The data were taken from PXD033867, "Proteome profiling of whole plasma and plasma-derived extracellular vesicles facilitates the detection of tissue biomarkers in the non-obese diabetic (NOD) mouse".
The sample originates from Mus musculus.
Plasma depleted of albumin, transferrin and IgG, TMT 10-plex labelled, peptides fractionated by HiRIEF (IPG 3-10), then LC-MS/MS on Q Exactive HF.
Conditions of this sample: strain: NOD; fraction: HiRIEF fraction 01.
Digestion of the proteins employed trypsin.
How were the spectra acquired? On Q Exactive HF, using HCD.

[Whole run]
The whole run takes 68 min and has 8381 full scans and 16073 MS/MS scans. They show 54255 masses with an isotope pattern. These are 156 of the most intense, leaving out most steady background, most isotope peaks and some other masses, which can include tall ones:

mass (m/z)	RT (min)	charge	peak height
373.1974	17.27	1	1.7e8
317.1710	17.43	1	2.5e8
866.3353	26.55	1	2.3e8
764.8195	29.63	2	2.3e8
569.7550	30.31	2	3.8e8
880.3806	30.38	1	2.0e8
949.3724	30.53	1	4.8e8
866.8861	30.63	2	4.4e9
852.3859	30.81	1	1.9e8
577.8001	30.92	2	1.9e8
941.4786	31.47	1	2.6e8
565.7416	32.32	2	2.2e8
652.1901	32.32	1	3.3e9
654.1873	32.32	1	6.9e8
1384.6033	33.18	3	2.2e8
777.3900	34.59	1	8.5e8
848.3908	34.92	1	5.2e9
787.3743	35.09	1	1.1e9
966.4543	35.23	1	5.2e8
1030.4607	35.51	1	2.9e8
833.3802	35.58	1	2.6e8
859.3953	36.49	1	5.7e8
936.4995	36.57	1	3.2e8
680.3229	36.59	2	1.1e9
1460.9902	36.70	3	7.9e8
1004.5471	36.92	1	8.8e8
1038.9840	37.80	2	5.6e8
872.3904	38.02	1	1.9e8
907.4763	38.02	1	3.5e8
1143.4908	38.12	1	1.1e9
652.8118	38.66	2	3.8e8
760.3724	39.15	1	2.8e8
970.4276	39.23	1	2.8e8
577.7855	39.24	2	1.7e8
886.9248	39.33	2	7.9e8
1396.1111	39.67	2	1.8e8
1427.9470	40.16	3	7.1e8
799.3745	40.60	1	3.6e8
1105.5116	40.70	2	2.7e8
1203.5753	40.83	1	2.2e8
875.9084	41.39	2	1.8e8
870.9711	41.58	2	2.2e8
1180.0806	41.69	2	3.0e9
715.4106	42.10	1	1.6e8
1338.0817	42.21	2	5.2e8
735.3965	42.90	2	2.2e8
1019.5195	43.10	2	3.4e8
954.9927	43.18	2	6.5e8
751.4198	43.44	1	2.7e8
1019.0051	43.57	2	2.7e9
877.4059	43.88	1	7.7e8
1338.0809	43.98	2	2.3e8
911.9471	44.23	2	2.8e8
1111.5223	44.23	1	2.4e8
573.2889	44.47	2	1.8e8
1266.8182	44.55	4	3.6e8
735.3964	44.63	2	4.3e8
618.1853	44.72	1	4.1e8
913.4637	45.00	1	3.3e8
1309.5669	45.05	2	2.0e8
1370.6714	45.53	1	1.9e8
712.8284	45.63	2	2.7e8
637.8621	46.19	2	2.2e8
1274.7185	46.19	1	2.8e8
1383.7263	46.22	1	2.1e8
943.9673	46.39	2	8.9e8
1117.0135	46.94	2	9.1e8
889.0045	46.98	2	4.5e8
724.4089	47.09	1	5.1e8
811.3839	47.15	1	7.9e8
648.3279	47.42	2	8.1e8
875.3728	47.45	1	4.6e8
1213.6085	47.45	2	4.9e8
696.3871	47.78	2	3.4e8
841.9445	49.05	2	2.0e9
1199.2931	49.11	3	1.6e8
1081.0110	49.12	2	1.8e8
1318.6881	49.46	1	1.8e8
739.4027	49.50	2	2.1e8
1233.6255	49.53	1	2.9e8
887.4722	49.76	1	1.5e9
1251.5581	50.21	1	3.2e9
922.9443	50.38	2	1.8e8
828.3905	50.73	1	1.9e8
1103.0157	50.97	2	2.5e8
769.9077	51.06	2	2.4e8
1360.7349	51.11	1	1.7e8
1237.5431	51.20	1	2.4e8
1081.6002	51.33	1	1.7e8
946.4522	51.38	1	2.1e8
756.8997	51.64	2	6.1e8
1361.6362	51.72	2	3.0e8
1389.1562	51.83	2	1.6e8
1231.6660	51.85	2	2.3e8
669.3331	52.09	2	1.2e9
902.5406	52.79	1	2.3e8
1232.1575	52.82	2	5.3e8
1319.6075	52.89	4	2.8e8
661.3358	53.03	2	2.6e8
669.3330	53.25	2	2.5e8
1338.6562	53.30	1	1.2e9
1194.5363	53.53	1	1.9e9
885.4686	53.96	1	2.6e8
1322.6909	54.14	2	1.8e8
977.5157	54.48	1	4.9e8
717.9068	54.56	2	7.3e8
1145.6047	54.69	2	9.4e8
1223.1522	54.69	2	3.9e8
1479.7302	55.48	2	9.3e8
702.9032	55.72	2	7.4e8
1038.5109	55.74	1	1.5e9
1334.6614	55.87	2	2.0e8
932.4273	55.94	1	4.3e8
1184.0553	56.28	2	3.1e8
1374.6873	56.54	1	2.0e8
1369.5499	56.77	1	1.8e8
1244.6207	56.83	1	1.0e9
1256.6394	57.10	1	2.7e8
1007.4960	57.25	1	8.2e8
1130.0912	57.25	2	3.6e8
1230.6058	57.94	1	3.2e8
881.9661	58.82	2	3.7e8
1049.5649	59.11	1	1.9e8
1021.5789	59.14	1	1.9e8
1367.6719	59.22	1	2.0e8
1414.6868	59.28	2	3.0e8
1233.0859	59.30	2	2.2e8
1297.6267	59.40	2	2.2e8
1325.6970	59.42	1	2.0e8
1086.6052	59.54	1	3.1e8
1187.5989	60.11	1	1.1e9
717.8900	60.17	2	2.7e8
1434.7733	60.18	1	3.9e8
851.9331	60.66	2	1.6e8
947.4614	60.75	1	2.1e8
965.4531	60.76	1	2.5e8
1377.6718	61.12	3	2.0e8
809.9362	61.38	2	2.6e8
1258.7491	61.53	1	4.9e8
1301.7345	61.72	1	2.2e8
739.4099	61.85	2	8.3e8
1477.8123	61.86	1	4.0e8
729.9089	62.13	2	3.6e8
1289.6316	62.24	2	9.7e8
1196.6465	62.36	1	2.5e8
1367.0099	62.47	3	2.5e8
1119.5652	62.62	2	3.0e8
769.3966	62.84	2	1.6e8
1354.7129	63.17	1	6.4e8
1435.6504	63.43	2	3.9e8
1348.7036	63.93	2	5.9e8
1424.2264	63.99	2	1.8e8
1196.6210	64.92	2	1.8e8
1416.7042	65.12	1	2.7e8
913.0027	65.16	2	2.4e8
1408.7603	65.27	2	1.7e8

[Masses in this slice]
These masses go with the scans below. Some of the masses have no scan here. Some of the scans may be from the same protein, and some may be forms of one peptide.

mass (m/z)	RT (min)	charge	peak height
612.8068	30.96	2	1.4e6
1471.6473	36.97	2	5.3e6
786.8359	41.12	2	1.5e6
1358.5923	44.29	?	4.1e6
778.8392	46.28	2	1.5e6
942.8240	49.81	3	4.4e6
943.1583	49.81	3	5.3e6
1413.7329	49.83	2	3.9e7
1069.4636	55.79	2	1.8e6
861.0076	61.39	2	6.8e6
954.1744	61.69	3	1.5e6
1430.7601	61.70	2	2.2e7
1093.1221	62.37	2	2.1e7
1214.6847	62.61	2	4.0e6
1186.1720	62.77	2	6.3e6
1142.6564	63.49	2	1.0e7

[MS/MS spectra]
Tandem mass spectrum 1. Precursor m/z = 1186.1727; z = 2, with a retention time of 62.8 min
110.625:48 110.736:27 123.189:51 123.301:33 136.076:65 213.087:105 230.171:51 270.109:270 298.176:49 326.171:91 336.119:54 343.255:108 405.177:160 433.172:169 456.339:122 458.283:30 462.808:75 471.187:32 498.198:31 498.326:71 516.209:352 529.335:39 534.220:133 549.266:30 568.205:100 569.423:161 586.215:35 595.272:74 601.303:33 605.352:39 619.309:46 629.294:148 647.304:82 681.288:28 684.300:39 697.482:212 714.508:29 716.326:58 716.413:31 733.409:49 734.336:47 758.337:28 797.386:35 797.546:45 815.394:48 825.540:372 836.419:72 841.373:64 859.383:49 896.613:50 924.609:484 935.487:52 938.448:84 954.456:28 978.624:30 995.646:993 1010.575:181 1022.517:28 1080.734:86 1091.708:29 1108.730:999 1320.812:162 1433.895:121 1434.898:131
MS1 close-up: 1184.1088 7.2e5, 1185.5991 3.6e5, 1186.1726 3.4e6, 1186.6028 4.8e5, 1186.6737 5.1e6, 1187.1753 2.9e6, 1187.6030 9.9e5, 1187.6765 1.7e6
Plausible peptides:
* [TMT6plex]-LLLQQVALPDIPGDYTISVS - 99%
Peak labels:
110.625 48 n/a
110.736 27 n/a
123.189 51 n/a
123.301 33 n/a
136.076 65 Imm-Y
213.087 105 int(PD)
230.171 51 tag ion
270.109 270 int(PGD)
298.176 49 n/a
326.171 91 int(LPD)
336.119 54 int(GDY)
343.255 108 b1
405.177 160 n/a
433.172 169 int(PGDY)
456.339 122 b2
458.283 30 n/a
462.808 75 n/a
471.187 32 n/a
498.198 31 n/a
498.326 71 n/a
516.209 352 n/a
529.335 39 n/a
534.220 133 int(PGDYT)
549.266 30 n/a
568.205 100 n/a
569.423 161 b3
586.215 35 n/a
595.272 74 int(PDIPGD)
601.303 33 n/a
605.352 39 n/a
619.309 46 n/a
629.294 148 n/a
647.304 82 int(PGDYTI)
681.288 28 n/a
684.300 39 n/a
697.482 212 b4
714.508 29 n/a
716.326 58 n/a
716.413 31 n/a
733.409 49 n/a
734.336 47 n/a
758.337 28 n/a
797.386 35 n/a
797.546 45 a5
815.394 48 n/a
825.540 372 b5
836.419 72 n/a
841.373 64 n/a
859.383 49 n/a
896.613 50 a6
924.609 484 b6
935.487 52 n/a
938.448 84 y9
954.456 28 n/a
978.624 30 b7-NH3
995.646 993 b7
1010.575 181 n/a
1022.517 28 n/a
1080.734 86 a8
1091.708 29 b8-NH3
1108.730 999 b8
1320.812 162 b10
1433.895 121 b11
1434.898 131 b11 isotope

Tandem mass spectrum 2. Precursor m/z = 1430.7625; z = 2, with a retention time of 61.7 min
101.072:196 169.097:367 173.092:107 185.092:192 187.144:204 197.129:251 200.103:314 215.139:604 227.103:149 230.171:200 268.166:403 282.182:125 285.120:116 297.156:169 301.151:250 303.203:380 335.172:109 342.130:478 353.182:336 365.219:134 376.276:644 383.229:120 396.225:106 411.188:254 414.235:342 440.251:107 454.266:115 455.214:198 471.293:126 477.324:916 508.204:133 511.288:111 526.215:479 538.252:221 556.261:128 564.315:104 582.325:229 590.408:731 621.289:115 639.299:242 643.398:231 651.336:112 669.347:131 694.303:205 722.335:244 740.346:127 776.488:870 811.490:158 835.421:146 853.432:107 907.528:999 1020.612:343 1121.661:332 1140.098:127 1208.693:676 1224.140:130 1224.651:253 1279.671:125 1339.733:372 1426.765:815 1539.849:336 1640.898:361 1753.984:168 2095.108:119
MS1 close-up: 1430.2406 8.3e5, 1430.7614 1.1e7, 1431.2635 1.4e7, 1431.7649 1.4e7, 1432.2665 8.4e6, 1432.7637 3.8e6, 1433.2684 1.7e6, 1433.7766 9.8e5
Plausible peptides:
* LTAQPAPSPEDLTLSMSTIMWLTK[TMT6plex] - 99%
Peak labels:
101.072 196 Imm-Q
169.097 367 int(PA)
173.092 107 int(TA)
185.092 192 int(PS)
187.144 204 a2
197.129 251 b2-H2O
200.103 314 int(AQ)
215.139 604 b2
227.103 149 int(PE)
230.171 200 tag ion
268.166 403 b3-H2O
282.182 125 n/a
285.120 116 n/a
297.156 169 int(AQP)
301.151 250 int(TAQ)
303.203 380 n/a
335.172 109 n/a
342.130 478 int(PED)
353.182 336 int(PAPS)
365.219 134 n/a
376.276 644 y1
383.229 120 n/a
396.225 106 b4-H2O
411.188 254 int(PSPE)
414.235 342 b4
440.251 107 n/a
454.266 115 n/a
455.214 198 int(PEDL)
471.293 126 n/a
477.324 916 y2
508.204 133 n/a
511.288 111 b5
526.215 479 int(PSPED)
538.252 221 n/a
556.261 128 int(PEDLT)
564.315 104 b6-H2O
582.325 229 b6
590.408 731 y3
621.289 115 n/a
639.299 242 int(PSPEDL)
643.398 231 n/a
651.336 112 n/a
669.347 131 int(PEDLTL)
694.303 205 n/a
722.335 244 n/a
740.346 127 n/a
776.488 870 y4
811.490 158 n/a
835.421 146 n/a
853.432 107 n/a
907.528 999 y5
1020.612 343 y6
1121.661 332 y7
1140.098 127 y18^2+
1208.693 676 y8
1224.140 130 y20^2+
1224.651 253 y20^2+ isotope
1279.671 125 y21-NH3^2+
1339.733 372 y9
1426.765 815 y10
1539.849 336 y11
1640.898 361 y12
1753.984 168 y13
2095.108 119 y16

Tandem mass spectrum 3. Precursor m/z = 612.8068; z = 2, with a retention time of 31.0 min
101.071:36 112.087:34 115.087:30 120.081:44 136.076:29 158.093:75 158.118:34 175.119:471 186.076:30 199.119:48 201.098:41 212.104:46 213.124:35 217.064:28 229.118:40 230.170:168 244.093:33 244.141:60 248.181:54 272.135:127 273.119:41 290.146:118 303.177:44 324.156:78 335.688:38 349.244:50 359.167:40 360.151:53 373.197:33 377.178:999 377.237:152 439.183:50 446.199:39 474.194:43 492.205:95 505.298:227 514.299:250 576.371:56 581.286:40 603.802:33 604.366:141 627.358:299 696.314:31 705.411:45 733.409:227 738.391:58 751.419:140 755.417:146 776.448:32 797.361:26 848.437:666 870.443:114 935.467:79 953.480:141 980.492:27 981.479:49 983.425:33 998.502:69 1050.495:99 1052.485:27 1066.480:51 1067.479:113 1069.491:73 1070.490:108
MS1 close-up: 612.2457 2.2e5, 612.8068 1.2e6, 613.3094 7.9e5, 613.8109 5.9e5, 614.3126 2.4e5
Plausible peptides:
* [TMT6plex]-FQVEN[Deamidated]SN[Deamidated]R - 99%
Peak labels:
101.071 36 Imm-Q
112.087 34 Imm-R-NH3
115.087 30 n/a
120.081 44 Imm-F
136.076 29 n/a
158.093 75 y1-NH3
158.118 34 n/a
175.119 471 y1
186.076 30 n/a
199.119 48 n/a
201.098 41 n/a
212.104 46 n/a
213.124 35 n/a
217.064 28 n/a
229.118 40 int(VE)
230.170 168 tag ion
244.093 33 n/a
244.141 60 n/a
248.181 54 n/a
272.135 127 y2-H2O
273.119 41 y2-NH3
290.146 118 y2
303.177 44 n/a
324.156 78 n/a
335.688 38 n/a
349.244 50 a1
359.167 40 y3-H2O
360.151 53 y3-NH3
373.197 33 n/a
377.178 999 y3
377.237 152 b1
439.183 50 n/a
446.199 39 n/a
474.194 43 y4-H2O
492.205 95 y4
505.298 227 b2
514.299 250 n/a
576.371 56 a3
581.286 40 n/a
603.802 33 parent-H2O^2+
604.366 141 b3
627.358 299 n/a
696.314 31 n/a
705.411 45 a4
733.409 227 b4
738.391 58 n/a
751.419 140 n/a
755.417 146 n/a
776.448 32 n/a
797.361 26 n/a
848.437 666 b5
870.443 114 n/a
935.467 79 b6
953.480 141 n/a
980.492 27 n/a
981.479 49 n/a
983.425 33 n/a
998.502 69 n/a
1050.495 99 b7
1052.485 27 n/a
1066.480 51 n/a
1067.479 113 n/a
1069.491 73 n/a
1070.490 108 n/a

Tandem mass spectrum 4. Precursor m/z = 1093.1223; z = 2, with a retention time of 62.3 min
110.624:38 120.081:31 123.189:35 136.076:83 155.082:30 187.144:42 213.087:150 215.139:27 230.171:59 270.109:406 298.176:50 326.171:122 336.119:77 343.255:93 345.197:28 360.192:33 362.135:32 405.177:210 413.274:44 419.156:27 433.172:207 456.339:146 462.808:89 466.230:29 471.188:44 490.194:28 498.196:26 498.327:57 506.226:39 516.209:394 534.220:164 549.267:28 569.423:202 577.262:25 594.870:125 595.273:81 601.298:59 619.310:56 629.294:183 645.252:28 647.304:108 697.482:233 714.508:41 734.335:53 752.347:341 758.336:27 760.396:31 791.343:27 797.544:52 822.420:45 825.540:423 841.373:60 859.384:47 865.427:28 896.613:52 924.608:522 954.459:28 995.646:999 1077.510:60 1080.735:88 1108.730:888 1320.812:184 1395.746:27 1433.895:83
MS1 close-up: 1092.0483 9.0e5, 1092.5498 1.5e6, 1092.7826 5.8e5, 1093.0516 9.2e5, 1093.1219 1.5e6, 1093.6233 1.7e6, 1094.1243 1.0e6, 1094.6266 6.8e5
Relative to scan 1, this peptide measures about 186.10 Da lighter. Recurring here: scan 1's b3, b4, b5, b6, b7, b8, b10 and b11. Moved by the same mass: scan 1's y9 to 752.35 (y7 here).
Plausible peptides:
* [TMT6plex]-LLLQQVALPDIPGDYTIS - 99%
Peak labels:
110.624 38 n/a
120.081 31 n/a
123.189 35 n/a
136.076 83 Imm-Y
155.082 30 int(PG)
187.144 42 int(TI-CO)
213.087 150 int(PD)
215.139 27 int(TI)
230.171 59 tag ion
270.109 406 int(PGD)
298.176 50 n/a
326.171 122 int(LPD)
336.119 77 int(GDY)
343.255 93 b1
345.197 28 n/a
360.192 33 n/a
362.135 32 n/a
405.177 210 n/a
413.274 44 n/a
419.156 27 n/a
433.172 207 int(PGDY)
456.339 146 b2
462.808 89 n/a
466.230 29 n/a
471.188 44 n/a
490.194 28 n/a
498.196 26 n/a
498.327 57 n/a
506.226 39 n/a
516.209 394 n/a
534.220 164 int(PGDYT)
549.267 28 n/a
569.423 202 b3
577.262 25 n/a
594.870 125 n/a
595.273 81 int(PDIPGD)
601.298 59 n/a
619.310 56 n/a
629.294 183 n/a
645.252 28 n/a
647.304 108 int(PGDYTI)
697.482 233 b4
714.508 41 n/a
734.335 53 y7-H2O
752.347 341 y7
758.336 27 n/a
760.396 31 n/a
791.343 27 n/a
797.544 52 a5
822.420 45 n/a
825.540 423 b5
841.373 60 n/a
859.384 47 n/a
865.427 28 y8
896.613 52 a6
924.608 522 b6
954.459 28 n/a
995.646 999 b7
1077.510 60 y10
1080.735 88 a8
1108.730 888 b8
1320.812 184 b10
1395.746 27 n/a
1433.895 83 b11

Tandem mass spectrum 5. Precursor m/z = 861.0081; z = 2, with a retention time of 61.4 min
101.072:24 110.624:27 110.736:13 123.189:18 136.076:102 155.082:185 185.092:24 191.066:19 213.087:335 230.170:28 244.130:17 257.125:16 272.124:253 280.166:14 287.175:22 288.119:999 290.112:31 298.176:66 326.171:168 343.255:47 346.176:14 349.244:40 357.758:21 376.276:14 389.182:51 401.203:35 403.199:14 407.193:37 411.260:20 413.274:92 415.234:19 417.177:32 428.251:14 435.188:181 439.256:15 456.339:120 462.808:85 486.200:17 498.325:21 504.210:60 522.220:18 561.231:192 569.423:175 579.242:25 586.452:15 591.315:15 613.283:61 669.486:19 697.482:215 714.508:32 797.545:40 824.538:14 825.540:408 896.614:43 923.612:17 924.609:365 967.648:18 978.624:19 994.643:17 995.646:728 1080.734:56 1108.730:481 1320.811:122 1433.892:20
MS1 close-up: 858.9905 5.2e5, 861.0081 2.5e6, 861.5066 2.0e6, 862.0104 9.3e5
Compared with scan 4, the neutral mass is about 464.23 Da lighter. Recurring here: scan 4's b3, b4, b5, b6, b7, b8, b10 and b11. Moved by the same mass: that scan's y7 to 288.12 (y3 here), y8 to 401.20 (y4 here), y10 to 613.28 (y6 here).
Plausible peptides:
* [TMT6plex]-LLLQQVALPDIPGD - 99%
Peak labels:
101.072 24 Imm-Q
110.624 27 n/a
110.736 13 n/a
123.189 18 n/a
136.076 102 n/a
155.082 185 int(PG)
185.092 24 int(PD-CO)
191.066 19 y2
213.087 335 int(PD)
230.170 28 tag ion
244.130 17 n/a
257.125 16 int(QQ)
272.124 253 n/a
280.166 14 n/a
287.175 22 n/a
288.119 999 y3
290.112 31 n/a
298.176 66 n/a
326.171 168 int(LPD)
343.255 47 b1
346.176 14 n/a
349.244 40 n/a
357.758 21 n/a
376.276 14 n/a
389.182 51 n/a
401.203 35 y4
403.199 14 n/a
407.193 37 n/a
411.260 20 n/a
413.274 92 n/a
415.234 19 n/a
417.177 32 n/a
428.251 14 n/a
435.188 181 n/a
439.256 15 int(LPDI)
456.339 120 b2
462.808 85 n/a
486.200 17 n/a
498.325 21 n/a
504.210 60 n/a
522.220 18 n/a
561.231 192 n/a
569.423 175 b3
579.242 25 n/a
586.452 15 n/a
591.315 15 n/a
613.283 61 y6
669.486 19 a4
697.482 215 b4
714.508 32 n/a
797.545 40 a5
824.538 14 n/a
825.540 408 b5
896.614 43 a6
923.612 17 n/a
924.609 365 b6
967.648 18 a7
978.624 19 b7-NH3
994.643 17 n/a
995.646 728 b7
1080.734 56 a8
1108.730 481 b8
1320.811 122 b10
1433.892 20 b11

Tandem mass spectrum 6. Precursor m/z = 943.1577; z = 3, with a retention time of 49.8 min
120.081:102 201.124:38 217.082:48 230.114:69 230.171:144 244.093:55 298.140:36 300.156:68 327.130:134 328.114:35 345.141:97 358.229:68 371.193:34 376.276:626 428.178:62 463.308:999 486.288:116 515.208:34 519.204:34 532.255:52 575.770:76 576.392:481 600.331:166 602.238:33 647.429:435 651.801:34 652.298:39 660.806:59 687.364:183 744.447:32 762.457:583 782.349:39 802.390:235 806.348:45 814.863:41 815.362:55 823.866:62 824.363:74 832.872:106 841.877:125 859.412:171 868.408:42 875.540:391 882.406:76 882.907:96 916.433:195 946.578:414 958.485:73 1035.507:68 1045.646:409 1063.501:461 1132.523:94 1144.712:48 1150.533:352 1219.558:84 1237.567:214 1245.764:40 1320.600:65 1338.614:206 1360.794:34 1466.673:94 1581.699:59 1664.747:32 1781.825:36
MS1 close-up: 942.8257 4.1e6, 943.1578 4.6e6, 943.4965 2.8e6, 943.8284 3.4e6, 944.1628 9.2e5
Plausible peptides:
* [TMT6plex]-QQNSN[Deamidated]GGFSSTQDTVVALDALSK[TMT6plex] isolated at M+1 - 90%
Peak labels:
120.081 102 Imm-F
201.124 38 int(TV)
217.082 48 int(DT)
230.114 69 int(TQ)
230.171 144 tag ion
244.093 55 int(QD)
298.140 36 n/a
300.156 68 int(ALD)
327.130 134 int(TQD-H2O)
328.114 35 n/a
345.141 97 int(TQD)
358.229 68 b1
371.193 34 int(ALDA)
376.276 626 y1
428.178 62 n/a
463.308 999 y2
486.288 116 b2
515.208 34 n/a
519.204 34 n/a
532.255 52 n/a
575.770 76 n/a
576.392 481 y3
600.331 166 b3
602.238 33 n/a
647.429 435 y4
651.801 34 n/a
652.298 39 n/a
660.806 59 n/a
687.364 183 b4
744.447 32 y5-H2O
762.457 583 y5
782.349 39 n/a
802.390 235 b5
806.348 45 n/a
814.863 41 n/a
815.362 55 n/a
823.866 62 n/a
824.363 74 n/a
832.872 106 n/a
841.877 125 n/a
859.412 171 b6
868.408 42 n/a
875.540 391 y6
882.406 76 n/a
882.907 96 n/a
916.433 195 b7
946.578 414 y7
958.485 73 n/a
1035.507 68 a8
1045.646 409 y8
1063.501 461 b8
1132.523 94 b9-H2O
1144.712 48 y9
1150.533 352 b9
1219.558 84 b10-H2O
1237.567 214 b10
1245.764 40 y10
1320.600 65 b11-H2O
1338.614 206 b11
1360.794 34 y11
1466.673 94 b12
1581.699 59 b13
1664.747 32 b14-H2O
1781.825 36 b15

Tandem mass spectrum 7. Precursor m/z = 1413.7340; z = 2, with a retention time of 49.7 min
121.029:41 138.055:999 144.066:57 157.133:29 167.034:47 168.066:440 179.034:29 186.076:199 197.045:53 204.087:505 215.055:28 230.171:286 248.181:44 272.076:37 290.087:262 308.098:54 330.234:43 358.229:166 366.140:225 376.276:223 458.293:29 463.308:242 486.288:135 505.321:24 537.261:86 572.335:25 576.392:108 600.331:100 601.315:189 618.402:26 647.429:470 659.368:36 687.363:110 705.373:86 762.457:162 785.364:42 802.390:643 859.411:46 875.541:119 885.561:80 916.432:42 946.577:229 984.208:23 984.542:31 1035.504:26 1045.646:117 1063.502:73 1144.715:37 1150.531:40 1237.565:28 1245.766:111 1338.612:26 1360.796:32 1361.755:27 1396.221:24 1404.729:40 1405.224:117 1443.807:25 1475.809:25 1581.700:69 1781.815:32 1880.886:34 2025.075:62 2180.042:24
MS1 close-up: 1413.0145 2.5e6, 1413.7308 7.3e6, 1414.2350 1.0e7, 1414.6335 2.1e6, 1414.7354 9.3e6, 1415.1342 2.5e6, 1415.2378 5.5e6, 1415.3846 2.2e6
Plausible peptides:
* [TMT6plex]-QQNSN[Deamidated]GGFSSTQDTVVALDALSK[TMT6plex] - 99%
Peak labels:
121.029 41 n/a
138.055 999 n/a
144.066 57 n/a
157.133 29 n/a
167.034 47 n/a
168.066 440 n/a
179.034 29 n/a
186.076 199 n/a
197.045 53 n/a
204.087 505 n/a
215.055 28 n/a
230.171 286 tag ion
248.181 44 n/a
272.076 37 n/a
290.087 262 n/a
308.098 54 n/a
330.234 43 a1
358.229 166 b1
366.140 225 n/a
376.276 223 y1
458.293 29 a2
463.308 242 y2
486.288 135 b2
505.321 24 n/a
537.261 86 n/a
572.335 25 a3
576.392 108 y3
600.331 100 b3
601.315 189 n/a
618.402 26 n/a
647.429 470 y4
659.368 36 a4
687.363 110 b4
705.373 86 n/a
762.457 162 y5
785.364 42 b5-NH3
802.390 643 b5
859.411 46 b6
875.541 119 y6
885.561 80 n/a
916.432 42 b7
946.577 229 y7
984.208 23 n/a
984.542 31 n/a
1035.504 26 a8
1045.646 117 y8
1063.502 73 b8
1144.715 37 y9
1150.531 40 b9
1237.565 28 b10
1245.766 111 y10
1338.612 26 b11
1360.796 32 y11
1361.755 27 n/a
1396.221 24 n/a
1404.729 40 parent-H2O^2+
1405.224 117 parent-NH3^2+
1443.807 25 n/a
1475.809 25 n/a
1581.700 69 b13
1781.815 32 b15
1880.886 34 b16
2025.075 62 y18
2180.042 24 b19

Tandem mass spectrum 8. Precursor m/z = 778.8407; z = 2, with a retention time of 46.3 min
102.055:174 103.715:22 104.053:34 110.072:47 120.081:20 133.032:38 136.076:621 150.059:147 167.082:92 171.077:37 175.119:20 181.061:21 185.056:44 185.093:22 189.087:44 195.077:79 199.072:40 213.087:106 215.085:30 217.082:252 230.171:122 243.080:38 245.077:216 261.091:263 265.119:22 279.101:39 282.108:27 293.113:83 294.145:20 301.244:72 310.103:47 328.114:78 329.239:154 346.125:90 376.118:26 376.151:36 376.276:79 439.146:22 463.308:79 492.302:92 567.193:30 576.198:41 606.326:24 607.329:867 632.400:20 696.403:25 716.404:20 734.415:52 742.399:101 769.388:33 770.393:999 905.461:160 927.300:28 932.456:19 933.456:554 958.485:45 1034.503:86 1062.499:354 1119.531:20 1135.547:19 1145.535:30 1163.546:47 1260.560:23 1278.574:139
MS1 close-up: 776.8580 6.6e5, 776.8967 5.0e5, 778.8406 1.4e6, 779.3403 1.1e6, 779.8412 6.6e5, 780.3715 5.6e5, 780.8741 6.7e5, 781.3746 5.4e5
Plausible peptides:
* [TMT6plex]-VYDYYETDEM - 99%
Peak labels:
102.055 174 Imm-E
103.715 22 n/a
104.053 34 Imm-M
110.072 47 n/a
120.081 20 n/a
133.032 38 n/a
136.076 621 Imm-Y
150.059 147 y1
167.082 92 n/a
171.077 37 n/a
175.119 20 n/a
181.061 21 n/a
185.056 44 n/a
185.093 22 n/a
189.087 44 int(TD-CO)
195.077 79 n/a
199.072 40 int(TD-H2O)
213.087 106 n/a
215.085 30 n/a
217.082 252 int(TD)
230.171 122 tag ion
243.080 38 n/a
245.077 216 int(DE)
261.091 263 y2-H2O
265.119 22 int(YE-CO)
279.101 39 y2
282.108 27 n/a
293.113 83 int(YE)
294.145 20 n/a
301.244 72 a1
310.103 47 n/a
328.114 78 int(ETD-H2O)
329.239 154 b1
346.125 90 int(ETD)
376.118 26 y3-H2O
376.151 36 n/a
376.276 79 n/a
439.146 22 n/a
463.308 79 n/a
492.302 92 b2
567.193 30 n/a
576.198 41 n/a
606.326 24 n/a
607.329 867 b3
632.400 20 n/a
696.403 25 n/a
716.404 20 n/a
734.415 52 n/a
742.399 101 a4
769.388 33 n/a
770.393 999 b4
905.461 160 a5
927.300 28 n/a
932.456 19 n/a
933.456 554 b5
958.485 45 n/a
1034.503 86 a6
1062.499 354 b6
1119.531 20 n/a
1135.547 19 a7
1145.535 30 b7-H2O
1163.546 47 b7
1260.560 23 b8-H2O
1278.574 139 b8

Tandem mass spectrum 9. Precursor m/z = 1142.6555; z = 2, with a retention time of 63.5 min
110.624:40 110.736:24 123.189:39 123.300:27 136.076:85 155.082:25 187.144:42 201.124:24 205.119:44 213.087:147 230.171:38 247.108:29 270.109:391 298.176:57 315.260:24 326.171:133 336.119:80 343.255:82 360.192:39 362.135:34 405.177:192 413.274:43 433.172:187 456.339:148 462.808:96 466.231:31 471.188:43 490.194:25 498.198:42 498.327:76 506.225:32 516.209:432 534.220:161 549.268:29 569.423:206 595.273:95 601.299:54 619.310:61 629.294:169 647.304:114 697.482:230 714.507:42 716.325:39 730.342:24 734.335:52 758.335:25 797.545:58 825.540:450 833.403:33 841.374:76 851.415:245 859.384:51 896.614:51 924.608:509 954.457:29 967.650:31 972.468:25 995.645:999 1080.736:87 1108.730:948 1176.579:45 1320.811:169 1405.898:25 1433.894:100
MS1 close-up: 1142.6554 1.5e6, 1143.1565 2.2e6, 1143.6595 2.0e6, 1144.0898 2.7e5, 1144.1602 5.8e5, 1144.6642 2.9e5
Relative to scan 1, the neutral mass is about 87.03 Da lighter. The peaks in common include scan 1's b3, b4, b5, b6, b7, b8, b10 and b11. Moved by the same mass: that scan's y9 to 851.42 (y8 here).
Plausible peptides:
* [TMT6plex]-LLLQQVALPDIPGDYTISV - 99%
Peak labels:
110.624 40 n/a
110.736 24 n/a
123.189 39 n/a
123.300 27 n/a
136.076 85 Imm-Y
155.082 25 int(PG)
187.144 42 n/a
201.124 24 int(IS)
205.119 44 y2
213.087 147 int(PD)
230.171 38 tag ion
247.108 29 n/a
270.109 391 int(PGD)
298.176 57 n/a
315.260 24 a1
326.171 133 int(LPD)
336.119 80 int(GDY)
343.255 82 b1
360.192 39 n/a
362.135 34 n/a
405.177 192 n/a
413.274 43 n/a
433.172 187 int(PGDY)
456.339 148 b2
462.808 96 n/a
466.231 31 n/a
471.188 43 n/a
490.194 25 n/a
498.198 42 n/a
498.327 76 n/a
506.225 32 n/a
516.209 432 n/a
534.220 161 int(PGDYT)
549.268 29 n/a
569.423 206 b3
595.273 95 int(PDIPGD)
601.299 54 n/a
619.310 61 n/a
629.294 169 n/a
647.304 114 int(PGDYTI)
697.482 230 b4
714.507 42 n/a
716.325 39 n/a
730.342 24 n/a
734.335 52 n/a
758.335 25 n/a
797.545 58 a5
825.540 450 b5
833.403 33 y8-H2O
841.374 76 n/a
851.415 245 y8
859.384 51 n/a
896.614 51 a6
924.608 509 b6
954.457 29 n/a
967.650 31 a7
972.468 25 n/a
995.645 999 b7
1080.736 87 a8
1108.730 948 b8
1176.579 45 y11
1320.811 169 b10
1405.898 25 a11
1433.894 100 b11

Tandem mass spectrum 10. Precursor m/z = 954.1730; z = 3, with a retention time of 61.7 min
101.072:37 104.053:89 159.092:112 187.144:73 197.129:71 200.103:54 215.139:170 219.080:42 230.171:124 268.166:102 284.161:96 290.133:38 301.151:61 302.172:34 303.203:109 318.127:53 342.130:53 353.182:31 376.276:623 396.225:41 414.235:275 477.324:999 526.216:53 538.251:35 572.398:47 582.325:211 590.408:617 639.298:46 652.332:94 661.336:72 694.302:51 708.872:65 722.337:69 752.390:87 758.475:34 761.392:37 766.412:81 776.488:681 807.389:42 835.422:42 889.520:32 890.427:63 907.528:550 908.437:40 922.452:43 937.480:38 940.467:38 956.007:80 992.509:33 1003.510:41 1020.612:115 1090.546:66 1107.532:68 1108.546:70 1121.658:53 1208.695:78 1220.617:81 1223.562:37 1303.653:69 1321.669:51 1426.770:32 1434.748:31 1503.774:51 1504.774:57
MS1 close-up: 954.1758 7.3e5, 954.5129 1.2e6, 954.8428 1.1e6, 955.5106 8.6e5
The same neutral mass as scan 2, at another charge and at about the same time. The peaks in common include that scan's y2, y3, y4, y5, y6, y7, y8 and y10.
Plausible peptides:
* LTAQPAPSPEDLTLSMSTIMWLTK[TMT6plex] - 99%
Peak labels:
101.072 37 Imm-Q
104.053 89 Imm-M
159.092 112 Imm-W
187.144 73 a2
197.129 71 b2-H2O
200.103 54 int(AQ)
215.139 170 b2
219.080 42 int(SM)
230.171 124 tag ion
268.166 102 b3-H2O
284.161 96 int(TLS-H2O)
290.133 38 int(MW-CO)
301.151 61 int(TAQ)
302.172 34 int(TLS)
303.203 109 n/a
318.127 53 int(MW)
342.130 53 int(PED)
353.182 31 int(PAPS)
376.276 623 y1
396.225 41 b4-H2O
414.235 275 b4
477.324 999 y2
526.216 53 int(PSPED)
538.251 35 n/a
572.398 47 y3-H2O
582.325 211 b6
590.408 617 y3
639.298 46 int(PSPEDL)
652.332 94 n/a
661.336 72 n/a
694.302 51 n/a
708.872 65 n/a
722.337 69 n/a
752.390 87 n/a
758.475 34 y4-H2O
761.392 37 n/a
766.412 81 b8
776.488 681 y4
807.389 42 n/a
835.422 42 n/a
889.520 32 y5-H2O
890.427 63 n/a
907.528 550 y5
908.437 40 n/a
922.452 43 n/a
937.480 38 n/a
940.467 38 n/a
956.007 80 n/a
992.509 33 b10
1003.510 41 n/a
1020.612 115 y6
1090.546 66 n/a
1107.532 68 b11
1108.546 70 n/a
1121.658 53 y7
1208.695 78 y8
1220.617 81 b12
1223.562 37 n/a
1303.653 69 b13-H2O
1321.669 51 b13
1426.770 32 y10
1434.748 31 b14
1503.774 51 b15-H2O
1504.774 57 b15-H2O isotope

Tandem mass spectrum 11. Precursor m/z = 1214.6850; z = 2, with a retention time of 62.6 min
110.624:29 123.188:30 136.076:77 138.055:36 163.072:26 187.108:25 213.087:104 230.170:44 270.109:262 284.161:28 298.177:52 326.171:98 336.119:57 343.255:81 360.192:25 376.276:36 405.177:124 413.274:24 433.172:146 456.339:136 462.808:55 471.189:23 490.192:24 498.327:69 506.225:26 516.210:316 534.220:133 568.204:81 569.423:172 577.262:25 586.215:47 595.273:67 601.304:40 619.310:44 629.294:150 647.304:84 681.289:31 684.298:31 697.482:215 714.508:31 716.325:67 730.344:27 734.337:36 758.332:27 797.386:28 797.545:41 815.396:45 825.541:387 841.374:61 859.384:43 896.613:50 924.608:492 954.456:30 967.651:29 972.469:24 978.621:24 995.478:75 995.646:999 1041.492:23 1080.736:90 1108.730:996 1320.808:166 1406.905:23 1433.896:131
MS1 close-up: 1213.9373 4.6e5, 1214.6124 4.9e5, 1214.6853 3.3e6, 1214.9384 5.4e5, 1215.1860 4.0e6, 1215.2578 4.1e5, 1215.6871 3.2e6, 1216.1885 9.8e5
Against scan 1, the neutral mass is about 57.02 Da heavier. Recurring here: scan 1's b3, b4, b5, b6, b7, b8, b10 and b11. Shifted by that mass: that scan's y9 to 995.48 (y10 here).
Plausible peptides:
* [TMT6plex]-LLLQQVALPDIPGDYTISVSG - 99%
Peak labels:
110.624 29 n/a
123.188 30 n/a
136.076 77 Imm-Y
138.055 36 n/a
163.072 26 y2
187.108 25 int(SV)
213.087 104 int(PD)
230.170 44 tag ion
270.109 262 int(PGD)
284.161 28 n/a
298.177 52 n/a
326.171 98 int(LPD)
336.119 57 int(GDY)
343.255 81 b1
360.192 25 n/a
376.276 36 n/a
405.177 124 n/a
413.274 24 n/a
433.172 146 int(PGDY)
456.339 136 b2
462.808 55 n/a
471.189 23 n/a
490.192 24 n/a
498.327 69 n/a
506.225 26 n/a
516.210 316 n/a
534.220 133 int(PGDYT)
568.204 81 n/a
569.423 172 b3
577.262 25 n/a
586.215 47 n/a
595.273 67 int(PDIPGD)
601.304 40 n/a
619.310 44 n/a
629.294 150 n/a
647.304 84 int(PGDYTI)
681.289 31 n/a
684.298 31 n/a
697.482 215 b4
714.508 31 n/a
716.325 67 n/a
730.344 27 n/a
734.337 36 n/a
758.332 27 n/a
797.386 28 n/a
797.545 41 a5
815.396 45 n/a
825.541 387 b5
841.374 61 n/a
859.384 43 n/a
896.613 50 a6
924.608 492 b6
954.456 30 n/a
967.651 29 a7
972.469 24 n/a
978.621 24 b7-NH3
995.478 75 y10
995.646 999 b7
1041.492 23 n/a
1080.736 90 a8
1108.730 996 b8
1320.808 166 b10
1406.905 23 n/a
1433.896 131 b11

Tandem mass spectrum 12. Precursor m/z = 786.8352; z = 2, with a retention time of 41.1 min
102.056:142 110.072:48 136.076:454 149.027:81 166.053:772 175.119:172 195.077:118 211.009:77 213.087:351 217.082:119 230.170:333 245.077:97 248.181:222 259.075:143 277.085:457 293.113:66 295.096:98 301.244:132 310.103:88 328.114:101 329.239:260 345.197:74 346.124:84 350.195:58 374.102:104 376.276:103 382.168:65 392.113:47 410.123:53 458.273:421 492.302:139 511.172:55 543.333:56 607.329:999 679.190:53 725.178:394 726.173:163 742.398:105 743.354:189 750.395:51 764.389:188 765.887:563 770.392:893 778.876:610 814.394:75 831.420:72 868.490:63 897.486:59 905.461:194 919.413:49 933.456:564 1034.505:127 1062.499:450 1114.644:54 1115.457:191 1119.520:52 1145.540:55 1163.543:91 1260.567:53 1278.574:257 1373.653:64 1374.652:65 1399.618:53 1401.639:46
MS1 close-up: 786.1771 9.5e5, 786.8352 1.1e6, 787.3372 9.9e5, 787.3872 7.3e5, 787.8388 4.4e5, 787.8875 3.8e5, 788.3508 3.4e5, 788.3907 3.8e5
Compared with scan 8, the neutral mass is about 15.99 Da heavier. The peaks in common include scan 8's b1, b2, b3, b4, b5, b6, b7 and b8. Moved by the same mass: that scan's y1 to 166.05, y2 to 295.10.
Plausible peptides:
* [TMT6plex]-VYDYYETDEM[Oxidation] - 99%
Peak labels:
102.056 142 Imm-E
110.072 48 n/a
136.076 454 Imm-Y
149.027 81 n/a
166.053 772 y1
175.119 172 n/a
195.077 118 n/a
211.009 77 n/a
213.087 351 n/a
217.082 119 int(TD)
230.170 333 tag ion
245.077 97 int(DE)
248.181 222 n/a
259.075 143 n/a
277.085 457 y2-H2O
293.113 66 int(YE)
295.096 98 y2
301.244 132 a1
310.103 88 n/a
328.114 101 n/a
329.239 260 b1
345.197 74 n/a
346.124 84 y3-CH4SO
350.195 58 n/a
374.102 104 n/a
376.276 103 n/a
382.168 65 n/a
392.113 47 y3-H2O
410.123 53 y3
458.273 421 n/a
492.302 139 b2
511.172 55 y4
543.333 56 n/a
607.329 999 b3
679.190 53 n/a
725.178 394 n/a
726.173 163 n/a
742.398 105 a4
743.354 189 n/a
750.395 51 n/a
764.389 188 n/a
765.887 563 n/a
770.392 893 b4
778.876 610 n/a
814.394 75 n/a
831.420 72 n/a
868.490 63 n/a
897.486 59 n/a
905.461 194 a5
919.413 49 n/a
933.456 564 b5
1034.505 127 a6
1062.499 450 b6
1114.644 54 n/a
1115.457 191 n/a
1119.520 52 n/a
1145.540 55 b7-H2O
1163.543 91 b7
1260.567 53 b8-H2O
1278.574 257 b8
1373.653 64 n/a
1374.652 65 n/a
1399.618 53 n/a
1401.639 46 n/a

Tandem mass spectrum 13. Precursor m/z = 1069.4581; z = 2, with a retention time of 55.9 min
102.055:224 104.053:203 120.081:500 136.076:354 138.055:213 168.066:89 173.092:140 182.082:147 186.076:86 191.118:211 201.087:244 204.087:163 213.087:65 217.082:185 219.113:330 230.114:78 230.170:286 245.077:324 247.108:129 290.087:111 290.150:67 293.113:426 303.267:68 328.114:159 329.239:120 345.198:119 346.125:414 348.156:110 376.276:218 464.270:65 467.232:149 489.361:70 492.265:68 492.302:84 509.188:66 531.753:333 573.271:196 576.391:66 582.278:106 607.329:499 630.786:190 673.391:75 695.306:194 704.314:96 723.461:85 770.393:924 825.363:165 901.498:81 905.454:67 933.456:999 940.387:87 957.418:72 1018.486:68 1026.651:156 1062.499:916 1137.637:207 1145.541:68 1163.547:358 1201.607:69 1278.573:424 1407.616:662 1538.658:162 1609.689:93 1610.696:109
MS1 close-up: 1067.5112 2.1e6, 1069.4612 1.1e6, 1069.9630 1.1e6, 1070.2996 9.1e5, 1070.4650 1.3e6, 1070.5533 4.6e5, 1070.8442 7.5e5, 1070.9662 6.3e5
Relative to scan 8, the neutral mass is about 581.23 Da heavier. Recurring here: that scan's b1, b2, b3, b4, b5, b6, b7 and b8.
Plausible peptides:
* [TMT6plex]-VYDYYETDEMAFAEY - 99%
Peak labels:
102.055 224 Imm-E
104.053 203 Imm-M
120.081 500 Imm-F
136.076 354 Imm-Y
138.055 213 n/a
168.066 89 n/a
173.092 140 int(AE-CO)
182.082 147 y1
186.076 86 n/a
191.118 211 int(AF-CO)
201.087 244 int(AE)
204.087 163 n/a
213.087 65 n/a
217.082 185 int(TD)
219.113 330 int(AF)
230.114 78 n/a
230.170 286 tag ion
245.077 324 int(DE)
247.108 129 n/a
290.087 111 n/a
290.150 67 int(AFA)
293.113 426 y2-H2O
303.267 68 n/a
328.114 159 int(ETD-H2O)
329.239 120 b1
345.198 119 n/a
346.125 414 int(ETD)
348.156 110 int(FAE)
376.276 218 n/a
464.270 65 n/a
467.232 149 n/a
489.361 70 n/a
492.265 68 n/a
492.302 84 b2
509.188 66 int(YETD)
531.753 333 n/a
573.271 196 n/a
576.391 66 n/a
582.278 106 n/a
607.329 499 b3
630.786 190 n/a
673.391 75 n/a
695.306 194 n/a
704.314 96 n/a
723.461 85 n/a
770.393 924 b4
825.363 165 n/a
901.498 81 n/a
905.454 67 n/a
933.456 999 b5
940.387 87 n/a
957.418 72 n/a
1018.486 68 n/a
1026.651 156 n/a
1062.499 916 b6
1137.637 207 n/a
1145.541 68 b7-H2O
1163.547 358 b7
1201.607 69 n/a
1278.573 424 b8
1407.616 662 b9
1538.658 162 b10
1609.689 93 b11
1610.696 109 b11 isotope

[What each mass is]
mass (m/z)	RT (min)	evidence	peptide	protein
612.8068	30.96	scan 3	[TMT6plex]-FQVEN[Deamidated]SN[Deamidated]R	Mug1
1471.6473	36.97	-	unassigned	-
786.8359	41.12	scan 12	[TMT6plex]-VYDYYETDEM[Oxidation]	Mug1
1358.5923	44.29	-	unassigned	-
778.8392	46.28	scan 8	[TMT6plex]-VYDYYETDEM	Mug1
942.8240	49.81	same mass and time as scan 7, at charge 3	[TMT6plex]-QQNSN[Deamidated]GGFSSTQDTVVALDALSK[TMT6plex]	Mug1 (or a close relative)
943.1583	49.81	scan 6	[TMT6plex]-QQNSN[Deamidated]GGFSSTQDTVVALDALSK[TMT6plex] isolated at M+1	Mug1 (or a close relative)
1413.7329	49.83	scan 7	[TMT6plex]-QQNSN[Deamidated]GGFSSTQDTVVALDALSK[TMT6plex]	Mug1 (or a close relative)
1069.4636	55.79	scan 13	[TMT6plex]-VYDYYETDEMAFAEY	Mug1
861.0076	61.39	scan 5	[TMT6plex]-LLLQQVALPDIPGD	Mug1
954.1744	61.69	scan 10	LTAQPAPSPEDLTLSMSTIMWLTK[TMT6plex]	Mug1
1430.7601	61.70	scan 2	LTAQPAPSPEDLTLSMSTIMWLTK[TMT6plex]	Mug1
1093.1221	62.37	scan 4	[TMT6plex]-LLLQQVALPDIPGDYTIS	Mug1
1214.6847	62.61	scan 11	[TMT6plex]-LLLQQVALPDIPGDYTISVSG	Mug1
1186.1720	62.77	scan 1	[TMT6plex]-LLLQQVALPDIPGDYTISVS	Mug1
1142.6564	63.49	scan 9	[TMT6plex]-LLLQQVALPDIPGDYTISV	Mug1

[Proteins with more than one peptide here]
- Scans 1, 2, 3, 4, 5, 6, 7, 8, 9, 10, 11, 12 and 13: 10 peptides of Murinoglobulin-1 (Mug1, P28665). These scans cover residues 1219-1265, 1292-1320 and 1451-1465 of its 1476 residues. 1 of the peptides could also come from a close relative.